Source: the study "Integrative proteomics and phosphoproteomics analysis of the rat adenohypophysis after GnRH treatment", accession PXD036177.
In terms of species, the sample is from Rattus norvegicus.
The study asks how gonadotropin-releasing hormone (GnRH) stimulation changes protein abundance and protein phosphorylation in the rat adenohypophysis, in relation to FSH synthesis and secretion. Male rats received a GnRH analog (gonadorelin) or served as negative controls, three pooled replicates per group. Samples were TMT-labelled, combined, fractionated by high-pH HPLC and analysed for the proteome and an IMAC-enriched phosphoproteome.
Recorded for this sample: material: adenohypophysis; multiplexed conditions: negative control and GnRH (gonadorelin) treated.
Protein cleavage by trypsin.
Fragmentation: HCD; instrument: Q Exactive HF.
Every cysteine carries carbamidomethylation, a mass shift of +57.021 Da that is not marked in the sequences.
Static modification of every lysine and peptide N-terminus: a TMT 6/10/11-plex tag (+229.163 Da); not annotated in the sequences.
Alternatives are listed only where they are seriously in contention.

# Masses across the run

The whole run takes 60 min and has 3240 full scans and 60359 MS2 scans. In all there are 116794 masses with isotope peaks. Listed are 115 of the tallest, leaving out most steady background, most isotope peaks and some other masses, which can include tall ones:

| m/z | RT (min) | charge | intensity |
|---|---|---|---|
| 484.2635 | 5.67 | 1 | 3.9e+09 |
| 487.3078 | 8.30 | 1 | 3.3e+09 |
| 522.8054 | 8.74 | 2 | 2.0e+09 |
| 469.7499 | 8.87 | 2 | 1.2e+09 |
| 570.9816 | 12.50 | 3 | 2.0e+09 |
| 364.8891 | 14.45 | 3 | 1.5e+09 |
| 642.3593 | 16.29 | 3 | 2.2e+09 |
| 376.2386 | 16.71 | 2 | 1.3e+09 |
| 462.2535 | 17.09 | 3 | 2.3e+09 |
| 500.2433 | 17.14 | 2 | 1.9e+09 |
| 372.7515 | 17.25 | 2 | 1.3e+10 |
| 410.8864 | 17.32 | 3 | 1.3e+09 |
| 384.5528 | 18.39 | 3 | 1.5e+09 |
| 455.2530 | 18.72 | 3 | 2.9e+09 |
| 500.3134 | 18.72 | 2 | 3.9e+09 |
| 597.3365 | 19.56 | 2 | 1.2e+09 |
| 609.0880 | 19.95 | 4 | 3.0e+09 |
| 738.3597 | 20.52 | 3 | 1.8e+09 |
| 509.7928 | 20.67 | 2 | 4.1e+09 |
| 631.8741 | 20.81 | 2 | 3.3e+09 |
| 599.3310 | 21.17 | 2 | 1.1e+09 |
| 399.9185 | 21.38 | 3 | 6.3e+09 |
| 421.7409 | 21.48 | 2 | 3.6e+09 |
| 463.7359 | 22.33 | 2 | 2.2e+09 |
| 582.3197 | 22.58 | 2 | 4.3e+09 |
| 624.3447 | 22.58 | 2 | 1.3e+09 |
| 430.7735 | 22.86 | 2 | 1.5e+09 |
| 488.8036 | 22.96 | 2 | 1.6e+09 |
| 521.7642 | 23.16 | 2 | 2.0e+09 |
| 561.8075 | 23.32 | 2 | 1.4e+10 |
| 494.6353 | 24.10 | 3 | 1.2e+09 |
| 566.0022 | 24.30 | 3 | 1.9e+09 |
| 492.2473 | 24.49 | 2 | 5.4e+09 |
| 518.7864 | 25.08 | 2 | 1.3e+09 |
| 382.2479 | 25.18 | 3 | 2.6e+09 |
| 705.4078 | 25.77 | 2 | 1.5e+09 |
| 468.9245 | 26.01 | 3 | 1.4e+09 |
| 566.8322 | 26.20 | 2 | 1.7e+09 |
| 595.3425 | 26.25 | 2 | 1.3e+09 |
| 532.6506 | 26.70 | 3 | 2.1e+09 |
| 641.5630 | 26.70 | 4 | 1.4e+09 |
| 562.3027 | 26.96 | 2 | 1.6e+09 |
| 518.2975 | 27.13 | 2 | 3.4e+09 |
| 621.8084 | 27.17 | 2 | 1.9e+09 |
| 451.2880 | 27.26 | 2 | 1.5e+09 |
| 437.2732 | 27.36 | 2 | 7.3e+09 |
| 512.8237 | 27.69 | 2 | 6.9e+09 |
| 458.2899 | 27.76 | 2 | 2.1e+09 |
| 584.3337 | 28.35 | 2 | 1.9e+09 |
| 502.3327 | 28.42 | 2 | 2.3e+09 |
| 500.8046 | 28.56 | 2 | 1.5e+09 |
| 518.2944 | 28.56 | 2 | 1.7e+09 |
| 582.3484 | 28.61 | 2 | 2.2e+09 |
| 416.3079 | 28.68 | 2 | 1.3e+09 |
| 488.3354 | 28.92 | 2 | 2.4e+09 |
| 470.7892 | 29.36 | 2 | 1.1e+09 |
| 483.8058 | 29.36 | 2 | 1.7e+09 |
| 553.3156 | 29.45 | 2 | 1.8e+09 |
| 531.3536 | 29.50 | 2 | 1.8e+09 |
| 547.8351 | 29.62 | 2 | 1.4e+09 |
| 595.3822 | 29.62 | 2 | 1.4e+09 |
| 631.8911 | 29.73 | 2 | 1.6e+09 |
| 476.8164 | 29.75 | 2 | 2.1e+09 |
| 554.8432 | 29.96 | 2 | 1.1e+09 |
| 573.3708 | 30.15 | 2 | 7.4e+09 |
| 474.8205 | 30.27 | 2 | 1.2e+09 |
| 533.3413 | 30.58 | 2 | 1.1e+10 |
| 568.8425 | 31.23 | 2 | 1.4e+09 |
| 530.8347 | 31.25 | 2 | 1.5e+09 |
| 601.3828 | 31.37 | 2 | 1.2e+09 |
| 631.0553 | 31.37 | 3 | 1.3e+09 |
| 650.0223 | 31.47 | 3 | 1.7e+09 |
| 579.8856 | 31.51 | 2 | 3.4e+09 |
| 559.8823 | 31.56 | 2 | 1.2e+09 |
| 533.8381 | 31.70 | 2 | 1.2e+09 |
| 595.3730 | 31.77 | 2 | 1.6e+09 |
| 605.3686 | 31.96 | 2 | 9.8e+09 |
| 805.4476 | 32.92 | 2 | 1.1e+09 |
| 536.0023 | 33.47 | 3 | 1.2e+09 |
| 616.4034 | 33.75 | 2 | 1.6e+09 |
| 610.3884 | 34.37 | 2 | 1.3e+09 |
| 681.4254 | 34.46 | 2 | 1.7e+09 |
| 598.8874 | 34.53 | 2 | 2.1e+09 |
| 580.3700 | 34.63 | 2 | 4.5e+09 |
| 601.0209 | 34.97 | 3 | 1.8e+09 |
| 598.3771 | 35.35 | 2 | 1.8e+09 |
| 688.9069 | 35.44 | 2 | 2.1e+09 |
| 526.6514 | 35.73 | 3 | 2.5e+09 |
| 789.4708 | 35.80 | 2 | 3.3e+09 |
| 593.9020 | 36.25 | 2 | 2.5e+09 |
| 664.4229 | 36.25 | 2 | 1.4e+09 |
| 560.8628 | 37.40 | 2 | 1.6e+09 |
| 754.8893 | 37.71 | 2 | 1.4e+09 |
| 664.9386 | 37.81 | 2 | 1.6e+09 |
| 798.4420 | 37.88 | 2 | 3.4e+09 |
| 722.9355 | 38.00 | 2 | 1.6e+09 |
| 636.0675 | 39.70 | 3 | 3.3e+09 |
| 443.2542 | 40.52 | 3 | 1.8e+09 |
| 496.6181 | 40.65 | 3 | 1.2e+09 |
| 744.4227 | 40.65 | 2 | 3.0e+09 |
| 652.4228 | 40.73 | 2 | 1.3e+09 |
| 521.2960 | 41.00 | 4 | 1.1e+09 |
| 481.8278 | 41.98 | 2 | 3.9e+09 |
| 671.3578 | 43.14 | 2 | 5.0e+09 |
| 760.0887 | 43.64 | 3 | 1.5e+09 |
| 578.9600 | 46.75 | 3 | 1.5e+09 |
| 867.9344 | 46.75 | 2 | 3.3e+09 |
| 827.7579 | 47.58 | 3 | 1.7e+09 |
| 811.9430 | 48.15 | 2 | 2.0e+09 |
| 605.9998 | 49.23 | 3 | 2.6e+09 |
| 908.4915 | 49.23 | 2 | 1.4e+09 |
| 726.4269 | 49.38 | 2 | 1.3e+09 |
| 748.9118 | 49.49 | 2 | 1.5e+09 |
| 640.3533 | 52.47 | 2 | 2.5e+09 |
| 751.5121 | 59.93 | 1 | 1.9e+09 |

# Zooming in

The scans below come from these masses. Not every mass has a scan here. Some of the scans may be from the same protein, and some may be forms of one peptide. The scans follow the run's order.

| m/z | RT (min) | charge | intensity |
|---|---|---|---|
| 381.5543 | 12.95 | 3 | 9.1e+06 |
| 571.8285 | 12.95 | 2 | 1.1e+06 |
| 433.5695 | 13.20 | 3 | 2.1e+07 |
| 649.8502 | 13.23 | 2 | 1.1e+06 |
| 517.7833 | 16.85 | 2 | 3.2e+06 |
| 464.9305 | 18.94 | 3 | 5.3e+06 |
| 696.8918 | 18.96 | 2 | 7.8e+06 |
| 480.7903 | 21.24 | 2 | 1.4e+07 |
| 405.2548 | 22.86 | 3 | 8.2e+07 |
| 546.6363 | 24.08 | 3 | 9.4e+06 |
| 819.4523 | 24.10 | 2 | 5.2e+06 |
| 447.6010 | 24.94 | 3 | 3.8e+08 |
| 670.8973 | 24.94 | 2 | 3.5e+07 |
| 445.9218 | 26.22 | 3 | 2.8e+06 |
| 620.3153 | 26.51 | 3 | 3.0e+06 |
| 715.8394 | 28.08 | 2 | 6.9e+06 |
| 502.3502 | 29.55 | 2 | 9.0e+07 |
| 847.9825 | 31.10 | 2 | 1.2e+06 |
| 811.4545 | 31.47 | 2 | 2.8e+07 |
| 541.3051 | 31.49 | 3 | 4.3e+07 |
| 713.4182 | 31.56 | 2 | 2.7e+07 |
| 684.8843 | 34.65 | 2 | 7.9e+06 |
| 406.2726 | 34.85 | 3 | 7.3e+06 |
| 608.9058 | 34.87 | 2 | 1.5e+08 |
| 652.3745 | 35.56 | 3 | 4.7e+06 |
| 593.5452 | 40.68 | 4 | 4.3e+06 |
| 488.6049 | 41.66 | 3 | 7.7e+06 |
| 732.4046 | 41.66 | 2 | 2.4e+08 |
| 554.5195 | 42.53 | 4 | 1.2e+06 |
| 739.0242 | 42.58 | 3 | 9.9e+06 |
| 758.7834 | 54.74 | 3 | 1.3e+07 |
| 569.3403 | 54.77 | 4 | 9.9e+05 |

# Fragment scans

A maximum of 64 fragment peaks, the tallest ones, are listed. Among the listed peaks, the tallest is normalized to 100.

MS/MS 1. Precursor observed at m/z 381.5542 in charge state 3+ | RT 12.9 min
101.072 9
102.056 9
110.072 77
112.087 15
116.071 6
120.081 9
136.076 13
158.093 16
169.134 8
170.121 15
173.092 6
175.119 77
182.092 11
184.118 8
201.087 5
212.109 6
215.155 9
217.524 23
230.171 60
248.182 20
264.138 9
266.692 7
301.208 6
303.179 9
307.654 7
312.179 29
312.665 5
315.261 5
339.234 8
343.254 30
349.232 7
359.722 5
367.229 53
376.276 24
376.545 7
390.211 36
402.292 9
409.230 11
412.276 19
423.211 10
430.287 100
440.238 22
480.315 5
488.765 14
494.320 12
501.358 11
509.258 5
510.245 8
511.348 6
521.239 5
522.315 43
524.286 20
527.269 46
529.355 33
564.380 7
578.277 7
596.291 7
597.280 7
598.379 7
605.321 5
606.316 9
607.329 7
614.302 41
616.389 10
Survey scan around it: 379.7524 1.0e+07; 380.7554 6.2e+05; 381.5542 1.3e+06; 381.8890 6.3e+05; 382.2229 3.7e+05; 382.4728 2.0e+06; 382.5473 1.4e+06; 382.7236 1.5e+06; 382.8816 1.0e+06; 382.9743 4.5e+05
Assignments: {"y1 +R": 175.12, "y2 +H": 312.18, "y3 +Q": 440.24, "y4 +S": 527.27, "y4++": 264.14, "y5 +S": 614.30, "y5++": 307.65, "b1 +L": 343.25, "b2 +S": 430.29, "b3 +V": 529.36, "b4 +S": 616.39, "y1-NH3": 158.09, "y3-NH3": 423.21, "y3-NH3++": 212.11, "y4-H2O": 509.26, "y4-NH3": 510.25, "y5-H2O": 596.29, "y5-NH3": 597.28, "b2-H2O": 412.28, "b3-H2O": 511.35, "b4-H2O": 598.38, "a1": 315.26, "a2": 402.29, "a3": 501.36, "immonium Q": 101.07, "immonium H": 110.07, "immonium R-NH3": 112.09, "cleaved tag": 230.17}
ID: LSVSSQHR
P(correct): 99%
Not ruled out: none in contention
Protein: N-acetyltransferase family 8 member 2 (Nat8f2, P85118) (or a close relative)

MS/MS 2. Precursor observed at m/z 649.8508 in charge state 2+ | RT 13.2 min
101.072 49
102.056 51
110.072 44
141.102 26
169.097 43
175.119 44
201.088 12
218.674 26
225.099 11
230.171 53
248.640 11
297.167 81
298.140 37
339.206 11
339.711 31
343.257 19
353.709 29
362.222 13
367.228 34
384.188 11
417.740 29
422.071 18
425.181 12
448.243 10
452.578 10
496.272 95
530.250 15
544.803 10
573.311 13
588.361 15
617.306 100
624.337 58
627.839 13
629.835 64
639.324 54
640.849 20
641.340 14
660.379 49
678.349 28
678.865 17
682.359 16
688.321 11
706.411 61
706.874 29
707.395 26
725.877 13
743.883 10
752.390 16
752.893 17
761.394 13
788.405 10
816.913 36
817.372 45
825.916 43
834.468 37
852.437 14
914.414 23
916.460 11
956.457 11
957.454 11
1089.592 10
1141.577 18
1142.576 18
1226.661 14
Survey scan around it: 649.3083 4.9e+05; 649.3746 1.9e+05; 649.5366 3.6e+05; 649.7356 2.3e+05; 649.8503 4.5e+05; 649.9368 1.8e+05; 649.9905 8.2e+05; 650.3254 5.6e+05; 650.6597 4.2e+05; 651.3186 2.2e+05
Assignments: {"y1 +R": 175.12, "y5": 639.32, "y8 +TTD": 956.46, "b1 +L": 343.26, "b4 +TTD": 660.38, "y3-NH3": 384.19, "p-H2O++": 640.85, "p-NH3++": 641.34, "immonium E": 102.06, "immonium H": 110.07, "cleaved tag": 230.17, "y8 iso1": 957.45}
ID: LTTDHTPER
P(correct): 90%
Not ruled out: none in contention
Protein: Protein phosphatase Mn(2+)-dependent 1K (Ppm1k, A6K136)

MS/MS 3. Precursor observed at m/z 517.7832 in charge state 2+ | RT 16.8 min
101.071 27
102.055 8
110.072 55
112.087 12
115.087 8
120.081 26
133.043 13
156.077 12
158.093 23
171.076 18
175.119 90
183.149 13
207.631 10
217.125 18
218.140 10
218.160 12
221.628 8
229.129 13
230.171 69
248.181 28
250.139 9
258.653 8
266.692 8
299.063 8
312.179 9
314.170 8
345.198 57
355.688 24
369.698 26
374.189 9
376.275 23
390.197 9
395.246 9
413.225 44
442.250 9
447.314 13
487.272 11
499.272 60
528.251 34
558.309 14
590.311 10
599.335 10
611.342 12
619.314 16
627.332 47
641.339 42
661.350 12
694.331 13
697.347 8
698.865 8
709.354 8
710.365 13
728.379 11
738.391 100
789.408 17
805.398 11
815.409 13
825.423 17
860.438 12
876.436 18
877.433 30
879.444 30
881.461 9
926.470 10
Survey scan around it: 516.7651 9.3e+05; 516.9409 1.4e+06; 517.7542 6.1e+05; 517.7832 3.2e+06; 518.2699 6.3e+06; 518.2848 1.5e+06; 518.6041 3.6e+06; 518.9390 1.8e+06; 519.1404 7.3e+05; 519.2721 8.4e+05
Assignments: {"y1 +R": 175.12, "y6": 619.31, "b3 +WSS": 590.31, "b4 +A": 661.35, "b5 +Q": 789.41, "b6 +A": 860.44, "y1-NH3": 158.09, "y2-NH3": 229.13, "immonium Q": 101.07, "immonium R-NH3": 112.09, "cleaved tag": 230.17}
ID: WSSAQAR
P(correct): 75%
Not ruled out: none in contention
Protein: ubiquitinyl hydrolase 1 (Usp24, A0A8I6A2B7), if the peptide is right
Another precursor seems to contribute: DPGQTSPLDTHR, charge 3, m/z 518.27; its peaks: y2 312.18, y3 413.23, b2 442.25, b3 499.27, y4 528.25, b4 627.33, y5 641.34, b5 728.38, y6 738.39, b6 815.41, y7 825.42, y8 926.47

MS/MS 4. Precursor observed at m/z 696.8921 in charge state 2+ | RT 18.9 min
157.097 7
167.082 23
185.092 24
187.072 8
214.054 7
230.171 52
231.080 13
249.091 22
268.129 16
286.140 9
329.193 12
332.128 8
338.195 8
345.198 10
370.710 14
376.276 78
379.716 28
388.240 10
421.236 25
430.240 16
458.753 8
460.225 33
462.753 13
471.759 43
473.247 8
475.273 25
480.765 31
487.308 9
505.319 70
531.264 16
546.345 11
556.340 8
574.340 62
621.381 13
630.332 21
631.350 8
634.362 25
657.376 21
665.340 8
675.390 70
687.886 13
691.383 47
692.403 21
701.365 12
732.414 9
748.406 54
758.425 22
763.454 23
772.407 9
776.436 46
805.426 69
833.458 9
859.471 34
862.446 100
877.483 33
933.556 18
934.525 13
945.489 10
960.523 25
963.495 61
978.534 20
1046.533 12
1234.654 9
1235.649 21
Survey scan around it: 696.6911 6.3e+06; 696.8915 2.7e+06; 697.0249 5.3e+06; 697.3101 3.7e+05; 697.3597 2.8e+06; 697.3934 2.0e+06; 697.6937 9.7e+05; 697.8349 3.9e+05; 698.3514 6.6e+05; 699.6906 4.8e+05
Assignments: {"y1 +K": 376.28, "y4 +SSA": 621.38, "y6 +AA": 763.45, "y8 +AV": 933.56, "b1 +D": 345.20, "b2 +D": 460.23, "b3 +A": 531.26, "b4 +V": 630.33, "b5 +A": 701.37, "b6 +A": 772.41, "y5-NH3": 675.39, "y5-NH3++": 338.20, "p-H2O++": 687.89, "DAV internal": 286.14, "cleaved tag": 230.17}
ID: DDAVAASSAK
P(correct): 99%
Not ruled out: none in contention
Protein: Protein diaphanous homolog 1 (Diaph1, F1M775)
Another precursor seems to contribute: SASVTTTTM[+15.9949]TGGGGEEK, charge 3, m/z 696.69; its peaks: b2 388.24, b3 475.27, y2 505.32, b4 574.34, y3 634.36, y4 691.38, y5 748.41, b6 776.44, y6 805.43, y7 862.45, b7 877.48, y8 963.50, b8 978.53

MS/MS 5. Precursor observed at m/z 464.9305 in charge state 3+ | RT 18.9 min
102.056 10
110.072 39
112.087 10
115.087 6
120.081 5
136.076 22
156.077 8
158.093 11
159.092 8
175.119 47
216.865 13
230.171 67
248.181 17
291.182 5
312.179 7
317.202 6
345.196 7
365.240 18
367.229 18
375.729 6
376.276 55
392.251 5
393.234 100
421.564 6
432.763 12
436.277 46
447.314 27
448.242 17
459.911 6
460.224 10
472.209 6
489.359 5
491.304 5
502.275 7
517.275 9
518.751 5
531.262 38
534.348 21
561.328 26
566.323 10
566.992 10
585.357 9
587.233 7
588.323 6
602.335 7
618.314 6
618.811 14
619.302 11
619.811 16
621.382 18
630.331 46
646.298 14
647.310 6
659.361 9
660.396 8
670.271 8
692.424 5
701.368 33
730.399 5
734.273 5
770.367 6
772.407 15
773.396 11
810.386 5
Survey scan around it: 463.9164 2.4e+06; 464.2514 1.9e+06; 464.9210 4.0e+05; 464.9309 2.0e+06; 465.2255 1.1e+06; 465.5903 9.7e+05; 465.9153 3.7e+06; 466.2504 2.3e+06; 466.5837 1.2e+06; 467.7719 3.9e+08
Same neutral mass as scan 4, in a different charge state and at about the same time. Shared peaks include that scan's b1, b2, b3, b4, b5, b6, y1 and y4.
Assignments: {"y1 +K": 376.28, "y2 +A": 447.31, "y3 +S": 534.35, "y4 +S": 621.38, "b1 +D": 345.20, "b2 +D": 460.22, "b3 +A": 531.26, "b4 +V": 630.33, "b5 +A": 701.37, "b6 +A": 772.41, "a1": 317.20, "a4": 602.34, "cleaved tag": 230.17}
ID: DDAVAASSAK
P(correct): 99%
Not ruled out: none in contention
Protein: Protein diaphanous homolog 1 (Diaph1, F1M775)

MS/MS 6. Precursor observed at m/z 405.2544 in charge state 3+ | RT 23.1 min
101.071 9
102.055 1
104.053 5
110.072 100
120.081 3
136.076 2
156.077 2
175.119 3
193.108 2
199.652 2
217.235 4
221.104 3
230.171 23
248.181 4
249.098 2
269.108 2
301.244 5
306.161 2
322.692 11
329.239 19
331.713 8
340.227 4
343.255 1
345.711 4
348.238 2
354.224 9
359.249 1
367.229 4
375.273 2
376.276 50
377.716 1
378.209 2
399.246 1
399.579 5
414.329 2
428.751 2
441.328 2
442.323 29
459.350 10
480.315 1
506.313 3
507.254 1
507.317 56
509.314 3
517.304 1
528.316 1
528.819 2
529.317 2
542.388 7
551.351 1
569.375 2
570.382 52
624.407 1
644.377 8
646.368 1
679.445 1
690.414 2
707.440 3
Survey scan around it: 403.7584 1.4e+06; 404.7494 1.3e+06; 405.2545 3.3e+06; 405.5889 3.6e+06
Assignments: {"y1 +R": 175.12, "y6": 644.38, "y6++": 322.69, "b1 +I": 343.26, "b2 +V": 442.32, "b3 +Q": 570.38, "y7-H2O++": 377.72, "y7-NH3++": 378.21, "a2": 414.33, "a3": 542.39, "p-H2O+++": 399.25, "p-NH3+++": 399.58, "immonium Q": 101.07, "cleaved tag": 230.17}
ID: IVQTISAPR
P(correct): 75%
Not ruled out: none in contention
Protein: Cyclic nucleotide-binding domain-containing protein 2 (Cnbd2, A6KIA6), if the peptide is right

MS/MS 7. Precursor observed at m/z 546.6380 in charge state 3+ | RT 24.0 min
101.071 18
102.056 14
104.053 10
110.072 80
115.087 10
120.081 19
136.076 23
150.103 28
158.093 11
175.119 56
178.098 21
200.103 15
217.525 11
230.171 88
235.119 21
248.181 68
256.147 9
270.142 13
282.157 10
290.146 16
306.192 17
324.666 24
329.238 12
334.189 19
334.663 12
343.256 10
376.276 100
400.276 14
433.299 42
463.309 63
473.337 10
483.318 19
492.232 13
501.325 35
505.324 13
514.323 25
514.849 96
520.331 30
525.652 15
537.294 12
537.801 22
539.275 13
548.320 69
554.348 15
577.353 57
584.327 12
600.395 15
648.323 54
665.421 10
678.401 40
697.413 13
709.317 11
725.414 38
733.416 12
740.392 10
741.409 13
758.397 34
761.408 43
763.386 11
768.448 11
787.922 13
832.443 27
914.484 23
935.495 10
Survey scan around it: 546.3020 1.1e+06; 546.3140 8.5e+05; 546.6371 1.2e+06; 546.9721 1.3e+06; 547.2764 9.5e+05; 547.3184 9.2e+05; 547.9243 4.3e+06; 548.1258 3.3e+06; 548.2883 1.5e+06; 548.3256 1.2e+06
Assignments: {"y1 +K": 376.28, "y2 +G": 433.30, "y3 +S": 520.33, "y4 +G": 577.35, "y5 +T": 678.40, "b2 +DM[+15.9949]": 492.23, "b4 +VG": 648.32, "b5 +I": 761.41, "b6 +A": 832.44, "b4-CH4SO": 584.33, "b5-CH4SO": 697.41, "b6-CH4SO": 768.45, "a5": 733.42, "immonium Q": 101.07, "immonium M": 104.05, "cleaved tag": 230.17}
ID: DM[+15.9949]VGIAQTGSGK
P(correct): 99%
Not ruled out: none in contention
Protein: RNA helicase (Ddx17, A6HSS3)

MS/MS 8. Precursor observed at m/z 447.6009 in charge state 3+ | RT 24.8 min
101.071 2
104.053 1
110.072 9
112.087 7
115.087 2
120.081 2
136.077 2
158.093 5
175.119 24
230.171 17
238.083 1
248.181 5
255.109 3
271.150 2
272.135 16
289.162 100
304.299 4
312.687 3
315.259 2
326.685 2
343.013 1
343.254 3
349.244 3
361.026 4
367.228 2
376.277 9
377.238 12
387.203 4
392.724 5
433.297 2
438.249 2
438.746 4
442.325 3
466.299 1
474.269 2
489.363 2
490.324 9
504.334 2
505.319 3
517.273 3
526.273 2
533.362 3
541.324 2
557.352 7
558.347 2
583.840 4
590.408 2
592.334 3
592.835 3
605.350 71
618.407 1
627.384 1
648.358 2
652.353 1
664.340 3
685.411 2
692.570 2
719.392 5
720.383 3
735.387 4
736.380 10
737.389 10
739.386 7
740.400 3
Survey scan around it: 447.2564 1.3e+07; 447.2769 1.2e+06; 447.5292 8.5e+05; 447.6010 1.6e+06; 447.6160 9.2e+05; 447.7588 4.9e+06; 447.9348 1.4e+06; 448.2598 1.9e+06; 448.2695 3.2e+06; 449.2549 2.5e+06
Assignments: {"y1 +R": 175.12, "y3 +PD": 387.20, "y6++ +QIR": 392.72, "b1 +I": 343.25, "b2 +V": 442.33, "b3 +D": 557.35, "b4 +Q": 685.41, "b8++": 583.84, "y1-NH3": 158.09, "y2-H2O": 272.14, "y4-NH3": 526.27, "a1": 315.26, "immonium Q": 101.07, "immonium R-NH3": 112.09, "cleaved tag": 230.17}
ID: IVDQIRPDR
P(correct): 98%
Not ruled out: none in contention
Protein: RNA helicase (Ddx17, A6HSS3)

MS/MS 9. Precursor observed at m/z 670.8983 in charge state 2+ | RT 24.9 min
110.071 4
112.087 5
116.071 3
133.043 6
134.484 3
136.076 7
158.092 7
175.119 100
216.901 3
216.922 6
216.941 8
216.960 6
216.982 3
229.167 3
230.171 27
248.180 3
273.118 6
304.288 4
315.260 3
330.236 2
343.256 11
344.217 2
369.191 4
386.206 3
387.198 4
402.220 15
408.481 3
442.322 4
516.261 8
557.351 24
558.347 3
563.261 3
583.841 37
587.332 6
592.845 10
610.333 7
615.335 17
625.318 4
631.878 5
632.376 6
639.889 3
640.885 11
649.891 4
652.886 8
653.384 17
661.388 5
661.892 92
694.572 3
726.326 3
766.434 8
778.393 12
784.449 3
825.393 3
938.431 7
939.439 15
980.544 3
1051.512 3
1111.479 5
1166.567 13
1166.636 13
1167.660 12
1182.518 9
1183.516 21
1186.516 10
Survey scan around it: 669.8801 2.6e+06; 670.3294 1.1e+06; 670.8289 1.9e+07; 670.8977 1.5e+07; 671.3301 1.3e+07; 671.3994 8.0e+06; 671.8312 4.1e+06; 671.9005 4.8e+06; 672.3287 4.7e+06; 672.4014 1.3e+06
The same neutral mass as scan 8, at another charge and at about the same time. Recurring here: that scan's b1, b2, b3, b8++, y1 and y3.
Assignments: {"y1 +R": 175.12, "y3 +PD": 387.20, "y6 +QIR": 784.45, "b1 +I": 343.26, "b2 +V": 442.32, "b3 +D": 557.35, "b8++": 583.84, "y1-NH3": 158.09, "y2-NH3": 273.12, "y3-H2O": 369.19, "y6-H2O": 766.43, "a1": 315.26, "p-H2O++": 661.89, "immonium R-NH3": 112.09, "cleaved tag": 230.17}
ID: IVDQIRPDR
P(correct): 85%
Not ruled out: none in contention
Protein: RNA helicase (Ddx17, A6HSS3)

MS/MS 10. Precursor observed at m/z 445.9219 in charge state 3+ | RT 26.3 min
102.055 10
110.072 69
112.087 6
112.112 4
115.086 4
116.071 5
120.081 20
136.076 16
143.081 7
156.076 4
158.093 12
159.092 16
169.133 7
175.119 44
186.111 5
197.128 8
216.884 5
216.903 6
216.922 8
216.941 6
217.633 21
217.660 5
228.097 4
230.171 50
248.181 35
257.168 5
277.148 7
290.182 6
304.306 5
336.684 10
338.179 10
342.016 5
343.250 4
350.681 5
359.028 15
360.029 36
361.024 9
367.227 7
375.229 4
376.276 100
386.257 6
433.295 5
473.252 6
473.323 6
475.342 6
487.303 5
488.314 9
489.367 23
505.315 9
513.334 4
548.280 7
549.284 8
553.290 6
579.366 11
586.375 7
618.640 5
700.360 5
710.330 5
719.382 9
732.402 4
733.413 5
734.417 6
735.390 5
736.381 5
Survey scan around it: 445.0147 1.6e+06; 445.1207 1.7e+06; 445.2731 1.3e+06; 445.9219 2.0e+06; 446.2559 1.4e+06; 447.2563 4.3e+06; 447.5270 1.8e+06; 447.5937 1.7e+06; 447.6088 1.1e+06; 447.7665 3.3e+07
Assignments: {"y1 +K": 376.28, "y2 +L": 489.37, "b1 +H": 367.23, "b3 +EG": 553.29, "b3++": 277.15, "b4 +F": 700.36, "b4++": 350.68, "immonium E": 102.06, "immonium H": 110.07, "immonium F": 120.08, "cleaved tag": 230.17}
ID: HEGFM[+15.9949]LK
P(correct): 98%
Not ruled out: none in contention
Protein: Oxysterol-binding protein (Osbpl6, A6HMH4)

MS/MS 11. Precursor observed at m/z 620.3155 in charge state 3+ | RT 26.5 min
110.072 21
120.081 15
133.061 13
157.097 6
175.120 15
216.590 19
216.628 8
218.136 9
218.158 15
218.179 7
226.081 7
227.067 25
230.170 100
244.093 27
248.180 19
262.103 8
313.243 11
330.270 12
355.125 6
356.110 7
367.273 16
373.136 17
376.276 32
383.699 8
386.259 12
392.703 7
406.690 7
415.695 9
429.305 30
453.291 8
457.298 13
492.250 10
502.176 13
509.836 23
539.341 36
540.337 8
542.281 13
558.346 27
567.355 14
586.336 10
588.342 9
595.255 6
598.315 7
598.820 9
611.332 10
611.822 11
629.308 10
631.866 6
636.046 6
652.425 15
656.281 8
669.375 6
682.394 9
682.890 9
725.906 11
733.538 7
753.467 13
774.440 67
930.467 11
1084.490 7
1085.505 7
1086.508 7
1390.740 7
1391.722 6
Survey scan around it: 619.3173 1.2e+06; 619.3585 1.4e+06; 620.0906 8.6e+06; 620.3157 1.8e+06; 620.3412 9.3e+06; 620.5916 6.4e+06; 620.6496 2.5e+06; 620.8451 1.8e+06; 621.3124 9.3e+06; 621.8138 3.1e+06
Assignments: {"y1 +K": 376.28, "y2 +Y": 539.34, "y3 +L": 652.43, "y4 +T": 753.47, "b2 +MM": 492.25, "b3 +H": 629.31, "b5++ +SN": 415.70, "b5-H2O++": 406.69, "b8-H2O++": 595.26, "immonium H": 110.07, "cleaved tag": 230.17}
ID: MMHSNM[+15.9949]ETLYK
P(correct): 99%
Not ruled out: none in contention
Protein: Protein diaphanous homolog 1 (Diaph1, F1M775)

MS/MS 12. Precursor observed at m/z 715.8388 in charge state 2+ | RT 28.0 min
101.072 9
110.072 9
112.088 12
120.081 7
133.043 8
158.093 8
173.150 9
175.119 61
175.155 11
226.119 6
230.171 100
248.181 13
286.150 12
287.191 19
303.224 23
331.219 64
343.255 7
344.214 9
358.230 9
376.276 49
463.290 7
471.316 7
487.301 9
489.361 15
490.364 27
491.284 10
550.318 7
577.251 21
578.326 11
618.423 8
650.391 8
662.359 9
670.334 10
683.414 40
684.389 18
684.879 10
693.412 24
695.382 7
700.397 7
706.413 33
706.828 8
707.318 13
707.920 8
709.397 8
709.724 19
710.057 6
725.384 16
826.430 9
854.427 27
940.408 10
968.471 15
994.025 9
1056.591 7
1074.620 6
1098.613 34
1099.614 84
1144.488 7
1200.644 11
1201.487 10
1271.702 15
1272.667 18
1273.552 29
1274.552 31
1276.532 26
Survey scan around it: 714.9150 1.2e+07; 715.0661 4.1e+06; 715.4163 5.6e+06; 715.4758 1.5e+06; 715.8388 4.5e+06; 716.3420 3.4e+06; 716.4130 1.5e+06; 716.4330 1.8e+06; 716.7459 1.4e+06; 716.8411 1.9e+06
Assignments: {"y1 +R": 175.12, "y4 +NCQ": 577.25, "y9": 1144.49, "b1 +G": 287.19, "b2 +G": 344.21, "b3 +F": 491.28, "b5 +SF": 725.38, "b6 +E": 854.43, "b7 +N": 968.47, "y1-NH3": 158.09, "y2-NH3": 286.15, "a3": 463.29, "a6": 826.43, "p-H2O++": 706.83, "immonium Q": 101.07, "immonium R-NH3": 112.09, "immonium F": 120.08, "immonium C(cam)": 133.04, "cleaved tag": 230.17}
ID: GGFSFENCQR
P(correct): 99%
Not ruled out: none in contention
Protein: Proteasome subunit beta type-10 (Psmb10, Q4KM35)

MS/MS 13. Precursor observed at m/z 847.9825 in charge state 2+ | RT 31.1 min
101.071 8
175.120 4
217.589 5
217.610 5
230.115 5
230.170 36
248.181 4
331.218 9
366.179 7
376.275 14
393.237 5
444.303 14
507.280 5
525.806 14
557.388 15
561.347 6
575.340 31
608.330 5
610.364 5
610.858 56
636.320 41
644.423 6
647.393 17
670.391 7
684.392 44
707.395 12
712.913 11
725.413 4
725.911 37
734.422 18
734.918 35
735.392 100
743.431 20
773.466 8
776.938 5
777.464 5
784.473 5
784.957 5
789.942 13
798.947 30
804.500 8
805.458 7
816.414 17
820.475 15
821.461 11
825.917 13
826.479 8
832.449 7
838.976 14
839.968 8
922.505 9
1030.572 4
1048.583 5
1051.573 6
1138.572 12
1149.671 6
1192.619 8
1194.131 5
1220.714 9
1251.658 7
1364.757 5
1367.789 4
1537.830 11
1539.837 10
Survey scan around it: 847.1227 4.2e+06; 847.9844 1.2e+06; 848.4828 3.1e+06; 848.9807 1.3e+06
Assignments: {"y1 +K": 376.28, "y4 +PSS": 647.39, "y5 +S": 734.42, "y6 +S": 821.46, "y7 +T": 922.51, "y9 +SE": 1138.57, "y10 +L": 1251.66, "y11 +L": 1364.76, "b1 +T": 331.22, "b2 +L": 444.30, "b3 +L": 557.39, "b4 +S": 644.42, "b5 +E": 773.47, "b8 +TSS": 1048.58, "b8-H2O": 1030.57, "p-H2O++": 838.98, "cleaved tag": 230.17}
ID: TLLSETSSPSSK
P(correct): 99%
Not ruled out: none in contention
Protein: ubiquitinyl hydrolase 1 (Usp24, A0A8I6A2B7)

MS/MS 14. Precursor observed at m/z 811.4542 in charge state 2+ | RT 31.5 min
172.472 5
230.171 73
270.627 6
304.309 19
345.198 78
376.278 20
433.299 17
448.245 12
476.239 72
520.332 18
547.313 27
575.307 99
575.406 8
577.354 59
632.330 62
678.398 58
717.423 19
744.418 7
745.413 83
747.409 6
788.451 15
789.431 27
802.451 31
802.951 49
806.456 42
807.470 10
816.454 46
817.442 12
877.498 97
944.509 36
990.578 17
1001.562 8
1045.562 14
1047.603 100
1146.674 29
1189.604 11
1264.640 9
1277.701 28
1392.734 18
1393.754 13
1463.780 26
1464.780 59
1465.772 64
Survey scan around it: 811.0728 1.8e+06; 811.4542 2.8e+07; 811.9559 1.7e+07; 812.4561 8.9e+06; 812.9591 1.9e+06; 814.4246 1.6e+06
Relative to scan 7, this peptide measures about 16.00 Da lighter. Recurring here: scan 7's y1, y2, y3, y4 and y5. Shifted by that mass: scan 7's b2 to 476.24, b4 to 632.33, b5 to 745.41, b6 to 816.45.
Assignments: {"y1 +K": 376.28, "y2 +G": 433.30, "y3 +S": 520.33, "y4 +G": 577.35, "y5 +T": 678.40, "y6 +Q": 806.46, "y7 +A": 877.50, "y8 +I": 990.58, "y9 +G": 1047.60, "y10 +V": 1146.67, "y11 +M": 1277.70, "b1 +D": 345.20, "b2 +M": 476.24, "b3 +V": 575.31, "b4 +G": 632.33, "b5 +I": 745.41, "b6 +A": 816.45, "b7 +Q": 944.51, "b8 +T": 1045.56, "b10 +GS": 1189.60, "y6-H2O": 788.45, "y6-NH3": 789.43, "a2": 448.25, "a3": 547.31, "a5": 717.42, "p-H2O++": 802.45, "p-NH3++": 802.95, "cleaved tag": 230.17}
ID: DMVGIAQTGSGK
P(correct): 99%
Not ruled out: none in contention
Protein: RNA helicase (Ddx17, A6HSS3)

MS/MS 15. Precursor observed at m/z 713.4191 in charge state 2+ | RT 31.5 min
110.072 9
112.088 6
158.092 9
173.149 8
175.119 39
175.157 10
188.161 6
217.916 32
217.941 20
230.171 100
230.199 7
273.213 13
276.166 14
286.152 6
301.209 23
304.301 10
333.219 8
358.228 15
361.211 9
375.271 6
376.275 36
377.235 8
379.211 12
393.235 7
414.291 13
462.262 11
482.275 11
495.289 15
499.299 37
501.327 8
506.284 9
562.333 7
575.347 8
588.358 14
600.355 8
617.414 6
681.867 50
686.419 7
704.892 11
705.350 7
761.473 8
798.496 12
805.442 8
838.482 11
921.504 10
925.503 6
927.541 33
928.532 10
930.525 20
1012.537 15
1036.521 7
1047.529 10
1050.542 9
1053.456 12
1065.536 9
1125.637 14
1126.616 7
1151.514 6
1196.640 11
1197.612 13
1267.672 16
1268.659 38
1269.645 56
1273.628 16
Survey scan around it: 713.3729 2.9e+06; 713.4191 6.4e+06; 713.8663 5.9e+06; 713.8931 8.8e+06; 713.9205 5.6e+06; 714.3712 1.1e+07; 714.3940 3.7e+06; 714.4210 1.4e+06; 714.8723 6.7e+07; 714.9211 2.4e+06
Assignments: {"y1 +R": 175.12, "y4 +PVQ": 499.30, "y7 +PIE": 838.48, "y8 +S": 925.50, "y9 +S": 1012.54, "y10 +L": 1125.64, "b1 +A": 301.21, "b2 +L": 414.29, "b3 +S": 501.33, "b4 +S": 588.36, "b6 +PI": 798.50, "b7 +E": 927.54, "y1-NH3": 158.09, "y2-NH3": 286.15, "y4-NH3": 482.28, "a1": 273.21, "immonium R-NH3": 112.09, "cleaved tag": 230.17}
ID: ALSSPIEPVQR
P(correct): 99%
Not ruled out: none in contention
Protein: Proteasome subunit beta type-10 (Psmb10, Q4KM35)

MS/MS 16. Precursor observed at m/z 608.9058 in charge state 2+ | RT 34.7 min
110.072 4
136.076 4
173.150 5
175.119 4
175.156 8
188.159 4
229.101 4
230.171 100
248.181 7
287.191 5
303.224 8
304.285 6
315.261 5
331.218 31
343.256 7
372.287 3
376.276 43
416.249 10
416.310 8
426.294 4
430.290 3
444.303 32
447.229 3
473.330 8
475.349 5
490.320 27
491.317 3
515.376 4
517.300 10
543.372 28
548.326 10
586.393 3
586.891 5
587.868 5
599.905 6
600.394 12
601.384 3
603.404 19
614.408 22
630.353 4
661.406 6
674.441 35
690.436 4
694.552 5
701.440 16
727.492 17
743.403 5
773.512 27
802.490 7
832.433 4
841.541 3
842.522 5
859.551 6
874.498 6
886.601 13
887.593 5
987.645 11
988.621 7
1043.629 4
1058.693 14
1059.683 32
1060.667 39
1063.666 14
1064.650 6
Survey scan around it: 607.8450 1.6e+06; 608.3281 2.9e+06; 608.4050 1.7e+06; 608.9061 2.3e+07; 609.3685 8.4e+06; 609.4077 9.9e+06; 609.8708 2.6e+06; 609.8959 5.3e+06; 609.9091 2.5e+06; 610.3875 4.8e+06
Assignments: {"y1 +K": 376.28, "y2 +N": 490.32, "y3 +I": 603.40, "y4 +A": 674.44, "y5 +V": 773.51, "y6 +I": 886.60, "b1 +T": 331.22, "b2 +I": 444.30, "b3 +V": 543.37, "b4 +A": 614.41, "b5 +I": 727.49, "b6 +N": 841.54, "b2-H2O": 426.29, "a1": 303.22, "a2": 416.31, "a3": 515.38, "p-H2O++": 599.91, "p-NH3++": 600.39, "cleaved tag": 230.17}
ID: TIVAINK
P(correct): 99%
Not ruled out: none in contention
Protein: Electron transfer flavoprotein subunit alpha, mitochondrial (Etfa, P13803)

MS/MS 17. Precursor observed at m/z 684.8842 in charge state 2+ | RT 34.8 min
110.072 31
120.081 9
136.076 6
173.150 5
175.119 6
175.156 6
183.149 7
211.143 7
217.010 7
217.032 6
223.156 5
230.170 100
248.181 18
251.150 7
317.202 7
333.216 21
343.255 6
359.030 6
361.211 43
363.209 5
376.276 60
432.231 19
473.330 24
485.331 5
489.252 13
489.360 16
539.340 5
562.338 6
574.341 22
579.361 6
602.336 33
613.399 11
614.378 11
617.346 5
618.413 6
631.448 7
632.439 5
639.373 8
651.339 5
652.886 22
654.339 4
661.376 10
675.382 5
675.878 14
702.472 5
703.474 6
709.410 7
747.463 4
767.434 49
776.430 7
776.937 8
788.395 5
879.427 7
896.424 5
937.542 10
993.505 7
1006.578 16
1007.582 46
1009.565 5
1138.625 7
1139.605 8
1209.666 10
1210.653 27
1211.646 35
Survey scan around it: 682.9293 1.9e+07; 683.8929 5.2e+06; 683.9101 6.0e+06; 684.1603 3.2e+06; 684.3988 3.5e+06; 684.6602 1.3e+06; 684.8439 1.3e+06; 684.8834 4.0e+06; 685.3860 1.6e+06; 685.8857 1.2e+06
Assignments: {"y1 +K": 376.28, "y2 +Y": 539.34, "y4 +PM": 767.43, "y6 +GI": 937.54, "b1 +S": 317.20, "b2 +D": 432.23, "b3 +G": 489.25, "b4 +I": 602.34, "a4": 574.34, "p-H2O++": 675.88, "immonium Y": 136.08, "cleaved tag": 230.17}
ID: SDGIPMYK
P(correct): 99%
Not ruled out: none in contention
Protein: Testin (Tes, Q2LAP6)

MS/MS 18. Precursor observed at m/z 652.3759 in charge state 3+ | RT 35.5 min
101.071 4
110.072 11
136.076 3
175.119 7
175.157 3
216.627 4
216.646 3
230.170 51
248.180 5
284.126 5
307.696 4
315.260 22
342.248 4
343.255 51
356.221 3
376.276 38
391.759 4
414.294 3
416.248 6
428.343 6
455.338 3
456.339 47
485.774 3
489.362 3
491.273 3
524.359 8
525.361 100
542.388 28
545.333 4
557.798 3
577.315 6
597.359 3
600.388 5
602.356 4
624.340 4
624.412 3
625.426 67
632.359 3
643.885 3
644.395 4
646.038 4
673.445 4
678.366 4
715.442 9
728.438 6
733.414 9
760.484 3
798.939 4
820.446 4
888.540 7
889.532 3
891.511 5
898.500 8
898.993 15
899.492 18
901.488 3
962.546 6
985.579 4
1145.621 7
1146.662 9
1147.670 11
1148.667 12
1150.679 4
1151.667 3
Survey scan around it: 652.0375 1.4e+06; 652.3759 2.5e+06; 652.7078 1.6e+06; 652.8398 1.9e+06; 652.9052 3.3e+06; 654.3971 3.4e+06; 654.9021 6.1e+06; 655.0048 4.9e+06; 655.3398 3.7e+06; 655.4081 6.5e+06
Assignments: {"y1 +R": 175.12, "y5": 600.39, "y6 +Q": 728.44, "y9 +SGL": 985.58, "y10 +C": 1145.62, "b3++ +RVE": 307.70, "b4++ +P": 356.22, "b6++ +VC": 485.77, "b8++ +SG": 557.80, "b10++ +LQ": 678.37, "b3-NH3": 597.36, "immonium Q": 101.07, "cleaved tag": 230.17}
ID: RVEPVCSGLQAQILR
P(correct): 90%
Not ruled out: none in contention
Protein: MICOS complex subunit Mic25 (Chchd6, D4A7N1)

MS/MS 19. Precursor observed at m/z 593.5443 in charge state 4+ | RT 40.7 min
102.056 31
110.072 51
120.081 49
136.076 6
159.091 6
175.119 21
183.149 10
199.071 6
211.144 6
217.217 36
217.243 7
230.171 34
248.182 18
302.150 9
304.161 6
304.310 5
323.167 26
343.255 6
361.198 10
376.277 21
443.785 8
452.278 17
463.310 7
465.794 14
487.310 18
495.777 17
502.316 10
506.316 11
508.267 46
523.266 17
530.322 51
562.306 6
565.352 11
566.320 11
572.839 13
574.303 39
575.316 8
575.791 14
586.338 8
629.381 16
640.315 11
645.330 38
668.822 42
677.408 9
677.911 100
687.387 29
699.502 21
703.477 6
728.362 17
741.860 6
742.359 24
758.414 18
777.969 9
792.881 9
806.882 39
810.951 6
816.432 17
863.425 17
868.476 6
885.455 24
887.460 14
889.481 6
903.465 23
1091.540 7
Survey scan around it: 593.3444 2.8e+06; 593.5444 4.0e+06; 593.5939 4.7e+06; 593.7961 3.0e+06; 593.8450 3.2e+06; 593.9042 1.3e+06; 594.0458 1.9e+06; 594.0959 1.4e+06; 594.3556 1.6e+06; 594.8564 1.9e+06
Assignments: {"y1 +R": 175.12, "y2 +W": 361.20, "y3 +F": 508.27, "y4 +H": 645.33, "y4++": 323.17, "y5 +L": 758.41, "y6 +E": 887.46, "y8 +GF": 1091.54, "b4++": 495.78, "b5++ +C": 575.79, "b6++ +E": 640.32, "b7++ +G": 668.82, "b8++ +F": 742.36, "b9++ +E": 806.88, "b10++ +L": 863.43, "immonium E": 102.06, "immonium H": 110.07, "immonium F": 120.08, "immonium W": 159.09, "cleaved tag": 230.17}
ID: CKENCEGFELHFWR selected as M+1
P(correct): 99%
Not ruled out: none in contention
Protein: Testin (Tes, Q2LAP6)

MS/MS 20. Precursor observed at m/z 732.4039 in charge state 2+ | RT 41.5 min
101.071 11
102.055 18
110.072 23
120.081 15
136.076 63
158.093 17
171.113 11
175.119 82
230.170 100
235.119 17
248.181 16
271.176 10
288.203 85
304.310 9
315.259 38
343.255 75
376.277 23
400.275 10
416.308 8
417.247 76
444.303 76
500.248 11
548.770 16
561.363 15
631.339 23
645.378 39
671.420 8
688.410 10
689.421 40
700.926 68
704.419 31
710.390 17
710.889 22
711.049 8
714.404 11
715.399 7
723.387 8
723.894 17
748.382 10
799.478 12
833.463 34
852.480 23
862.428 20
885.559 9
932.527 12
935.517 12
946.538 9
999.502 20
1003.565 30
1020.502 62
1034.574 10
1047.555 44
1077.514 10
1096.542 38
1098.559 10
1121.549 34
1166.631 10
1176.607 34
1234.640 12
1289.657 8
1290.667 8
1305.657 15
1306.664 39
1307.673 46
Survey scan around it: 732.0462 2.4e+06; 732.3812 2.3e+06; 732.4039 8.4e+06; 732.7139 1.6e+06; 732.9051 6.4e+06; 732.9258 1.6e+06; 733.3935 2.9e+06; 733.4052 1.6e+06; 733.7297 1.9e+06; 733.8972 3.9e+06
Assignments: {"y1 +R": 175.12, "y2 +L": 288.20, "y3 +E": 417.25, "y5 +VD": 631.34, "y8 +PYE": 1020.50, "y9 +T": 1121.55, "b1 +L": 343.26, "b2 +T": 444.30, "b4 +PY": 704.42, "b5 +E": 833.46, "b6 +V": 932.53, "b7 +D": 1047.56, "b8 +E": 1176.61, "y1-NH3": 158.09, "y2-NH3": 271.18, "a1": 315.26, "a2": 416.31, "p-NH3++": 723.89, "immonium E": 102.06, "immonium Y": 136.08, "cleaved tag": 230.17}
ID: LTPYEVDELR
P(correct): 99%
Not ruled out: none in contention
Protein: RNA helicase (Ddx17, A6HSS3)
Another precursor seems to contribute: IFAQYM[+15.9949]VPHNLETTER, charge 3, m/z 732.05; its peaks: b3 561.36, b4 689.42, y6 748.38, b5 852.48, y7 862.43, y9 1096.54

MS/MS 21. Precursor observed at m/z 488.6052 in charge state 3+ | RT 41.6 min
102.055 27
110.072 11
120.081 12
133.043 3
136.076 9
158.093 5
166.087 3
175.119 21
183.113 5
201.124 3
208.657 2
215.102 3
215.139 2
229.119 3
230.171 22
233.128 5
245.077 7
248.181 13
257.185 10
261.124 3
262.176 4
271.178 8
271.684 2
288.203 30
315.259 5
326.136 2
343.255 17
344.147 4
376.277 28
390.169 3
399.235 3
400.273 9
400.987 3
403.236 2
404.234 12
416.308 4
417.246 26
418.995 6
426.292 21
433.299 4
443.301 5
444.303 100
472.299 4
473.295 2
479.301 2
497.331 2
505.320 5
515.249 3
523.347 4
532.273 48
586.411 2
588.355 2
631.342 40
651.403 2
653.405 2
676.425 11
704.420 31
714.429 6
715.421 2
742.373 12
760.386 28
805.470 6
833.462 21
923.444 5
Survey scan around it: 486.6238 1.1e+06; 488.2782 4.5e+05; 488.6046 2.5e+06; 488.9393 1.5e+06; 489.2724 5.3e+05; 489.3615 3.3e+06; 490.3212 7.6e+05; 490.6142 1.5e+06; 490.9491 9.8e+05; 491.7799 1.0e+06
The same neutral mass as scan 20, at another charge and at about the same time. Recurring here: that scan's b1, b2, b4, b5, y1, y2, y3 and y5.
Assignments: {"y1 +R": 175.12, "y2 +L": 288.20, "y3 +E": 417.25, "y4 +D": 532.27, "y5 +V": 631.34, "y6 +E": 760.39, "y7 +Y": 923.44, "b1 +L": 343.26, "b2 +T": 444.30, "b4 +PY": 704.42, "b5 +E": 833.46, "y1-NH3": 158.09, "y2-NH3": 271.18, "y3-H2O": 399.24, "y4-NH3": 515.25, "y6-H2O": 742.37, "b2-H2O": 426.29, "b3-H2O": 523.35, "a1": 315.26, "a2": 416.31, "a4": 676.43, "a5": 805.47, "EV-CO internal": 201.12, "VD internal": 215.10, "EV internal": 229.12, "PY-CO internal": 233.13, "DE internal": 245.08, "PY internal": 261.12, "EVD-H2O internal": 326.14, "EVD internal": 344.15, "PYE internal": 390.17, "immonium E": 102.06, "immonium Y": 136.08, "cleaved tag": 230.17}
ID: LTPYEVDELR
P(correct): 99%
Not ruled out: none in contention
Protein: RNA helicase (Ddx17, A6HSS3)

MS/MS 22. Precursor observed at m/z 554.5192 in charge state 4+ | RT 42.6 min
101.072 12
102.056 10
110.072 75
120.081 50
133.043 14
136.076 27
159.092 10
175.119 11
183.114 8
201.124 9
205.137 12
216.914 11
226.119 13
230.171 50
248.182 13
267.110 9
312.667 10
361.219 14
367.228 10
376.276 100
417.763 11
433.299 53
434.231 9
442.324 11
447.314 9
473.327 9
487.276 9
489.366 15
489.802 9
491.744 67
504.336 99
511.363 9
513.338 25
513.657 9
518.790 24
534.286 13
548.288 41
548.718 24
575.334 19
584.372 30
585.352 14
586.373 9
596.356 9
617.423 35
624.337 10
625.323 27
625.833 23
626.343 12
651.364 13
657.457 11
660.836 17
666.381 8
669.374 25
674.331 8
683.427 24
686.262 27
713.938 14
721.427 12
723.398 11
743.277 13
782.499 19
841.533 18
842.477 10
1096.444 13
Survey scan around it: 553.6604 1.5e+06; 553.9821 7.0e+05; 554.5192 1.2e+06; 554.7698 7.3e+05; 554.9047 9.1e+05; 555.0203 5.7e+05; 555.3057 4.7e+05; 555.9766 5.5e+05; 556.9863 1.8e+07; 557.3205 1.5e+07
Assignments: {"y1 +K": 376.28, "y2 +G": 433.30, "y3 +A": 504.34, "y4 +L": 617.42, "b1 +H": 367.23, "b3 +FC": 674.33, "b8++": 686.26, "b9++ +N": 743.28, "immonium H": 110.07, "immonium F": 120.08, "immonium C(cam)": 133.04, "cleaved tag": 230.17}
ID: HFCCFDCDNILAGK
P(correct): 99%
Not ruled out: none in contention
Protein: Testin (Tes, Q2LAP6)

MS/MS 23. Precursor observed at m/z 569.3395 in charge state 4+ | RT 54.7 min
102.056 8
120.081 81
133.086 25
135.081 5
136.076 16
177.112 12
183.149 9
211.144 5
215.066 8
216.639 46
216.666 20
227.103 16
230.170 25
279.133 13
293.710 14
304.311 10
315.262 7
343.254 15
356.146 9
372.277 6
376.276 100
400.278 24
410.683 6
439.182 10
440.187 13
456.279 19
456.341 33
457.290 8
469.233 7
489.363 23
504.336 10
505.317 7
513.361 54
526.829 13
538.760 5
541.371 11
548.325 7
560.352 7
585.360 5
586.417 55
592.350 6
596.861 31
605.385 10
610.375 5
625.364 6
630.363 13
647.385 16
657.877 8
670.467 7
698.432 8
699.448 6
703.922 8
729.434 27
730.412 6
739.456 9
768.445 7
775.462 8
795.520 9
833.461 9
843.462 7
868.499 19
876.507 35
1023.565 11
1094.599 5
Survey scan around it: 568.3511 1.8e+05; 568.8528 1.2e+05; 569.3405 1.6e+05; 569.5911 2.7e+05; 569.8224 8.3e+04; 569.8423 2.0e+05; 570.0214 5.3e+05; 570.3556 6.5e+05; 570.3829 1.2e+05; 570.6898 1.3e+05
Assignments: {"y1 +K": 376.28, "y2 +Q": 504.34, "y3 +T": 605.39, "y8++": 596.86, "y9++ +T": 647.39, "y10++ +L": 703.92, "y11++ +E": 768.45, "b2 +GL": 400.28, "b3 +L": 513.36, "b5 +PE": 739.46, "b6 +E": 868.50, "a2": 372.28, "PEE internal": 356.15, "LPEE internal": 469.23, "immonium E": 102.06, "cleaved tag": 230.17}
ID: GLLPEELTPLILETQK with a sodium ion in place of a proton (+21.982 Da); the site is not settled
P(correct): 90%
Not ruled out: none in contention
Protein: Electron transfer flavoprotein subunit alpha, mitochondrial (Etfa, P13803)

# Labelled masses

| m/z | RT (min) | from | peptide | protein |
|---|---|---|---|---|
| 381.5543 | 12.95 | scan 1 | LSVSSQHR | Nat8f2 (or a close relative) |
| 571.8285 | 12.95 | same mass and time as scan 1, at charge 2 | LSVSSQHR | Nat8f2 (or a close relative) |
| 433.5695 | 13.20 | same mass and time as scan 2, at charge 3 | LTTDHTPER | Ppm1k |
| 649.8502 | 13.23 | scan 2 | LTTDHTPER | Ppm1k |
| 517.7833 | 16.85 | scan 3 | WSSAQAR (uncertain) | Usp24, if the peptide is right |
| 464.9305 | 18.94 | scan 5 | DDAVAASSAK | Diaph1 |
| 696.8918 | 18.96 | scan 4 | DDAVAASSAK | Diaph1 |
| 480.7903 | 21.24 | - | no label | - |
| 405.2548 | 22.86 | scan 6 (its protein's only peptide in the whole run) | IVQTISAPR (uncertain) | Cnbd2, if the peptide is right (rests on one peptide) |
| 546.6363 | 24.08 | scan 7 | DM[+15.9949]VGIAQTGSGK | Ddx17 |
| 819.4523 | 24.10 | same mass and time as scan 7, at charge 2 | DM[+15.9949]VGIAQTGSGK | Ddx17 |
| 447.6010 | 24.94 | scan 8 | IVDQIRPDR | Ddx17 |
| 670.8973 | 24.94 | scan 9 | IVDQIRPDR | Ddx17 |
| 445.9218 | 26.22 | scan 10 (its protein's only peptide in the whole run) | HEGFM[+15.9949]LK | Osbpl6 (rests on one peptide) |
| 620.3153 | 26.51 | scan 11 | MMHSNM[+15.9949]ETLYK | Diaph1 |
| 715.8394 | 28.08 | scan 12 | GGFSFENCQR | Psmb10 |
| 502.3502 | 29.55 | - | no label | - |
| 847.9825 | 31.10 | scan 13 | TLLSETSSPSSK | Usp24 |
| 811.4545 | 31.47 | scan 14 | DMVGIAQTGSGK | Ddx17 |
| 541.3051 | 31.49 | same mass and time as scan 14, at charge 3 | DMVGIAQTGSGK | Ddx17 |
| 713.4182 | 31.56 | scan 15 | ALSSPIEPVQR | Psmb10 |
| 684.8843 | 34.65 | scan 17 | SDGIPMYK | Tes |
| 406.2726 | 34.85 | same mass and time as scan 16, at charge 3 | TIVAINK | Etfa |
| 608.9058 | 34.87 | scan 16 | TIVAINK | Etfa |
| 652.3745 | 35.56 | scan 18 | RVEPVCSGLQAQILR | Chchd6 |
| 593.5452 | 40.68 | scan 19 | CKENCEGFELHFWR selected as M+1 | Tes |
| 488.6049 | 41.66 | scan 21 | LTPYEVDELR | Ddx17 |
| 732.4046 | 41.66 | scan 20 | LTPYEVDELR | Ddx17 |
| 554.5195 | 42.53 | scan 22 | HFCCFDCDNILAGK | Tes |
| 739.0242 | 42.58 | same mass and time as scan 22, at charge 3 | HFCCFDCDNILAGK | Tes |
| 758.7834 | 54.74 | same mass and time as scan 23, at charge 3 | GLLPEELTPLILETQK with a sodium ion in place of a proton (+21.982 Da) (unlocalised) | Etfa |
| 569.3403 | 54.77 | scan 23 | GLLPEELTPLILETQK, carrying a sodium ion in place of a proton (+21.982 Da) at an undetermined site | Etfa |

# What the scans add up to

- Scans 4, 5 and 11: 2 peptides of Protein diaphanous homolog 1 (Diaph1, F1M775). These scans cover residues 1099-1109 and 1233-1242 of its 1265 residues.
- Scans 7, 8, 9, 14, 20 and 21: 3 peptides of RNA helicase (Ddx17, A6HSS3). These scans cover residues 65-74, 131-142 and 263-271 of its 652 residues.
- Scans 12 and 15: 2 peptides of Proteasome subunit beta type-10 (Psmb10, Q4KM35). These scans cover residues 10-19 and 227-237 of its 273 residues.
- Scans 16 and 23: 2 peptides of Electron transfer flavoprotein subunit alpha, mitochondrial (Etfa, P13803). These scans cover residues 86-101 and 295-301 of its 333 residues.
- Scans 17, 19 and 22: 3 peptides of Testin (Tes, Q2LAP6). These scans cover residues 25-38, 81-88 and 323-336 of its 419 residues.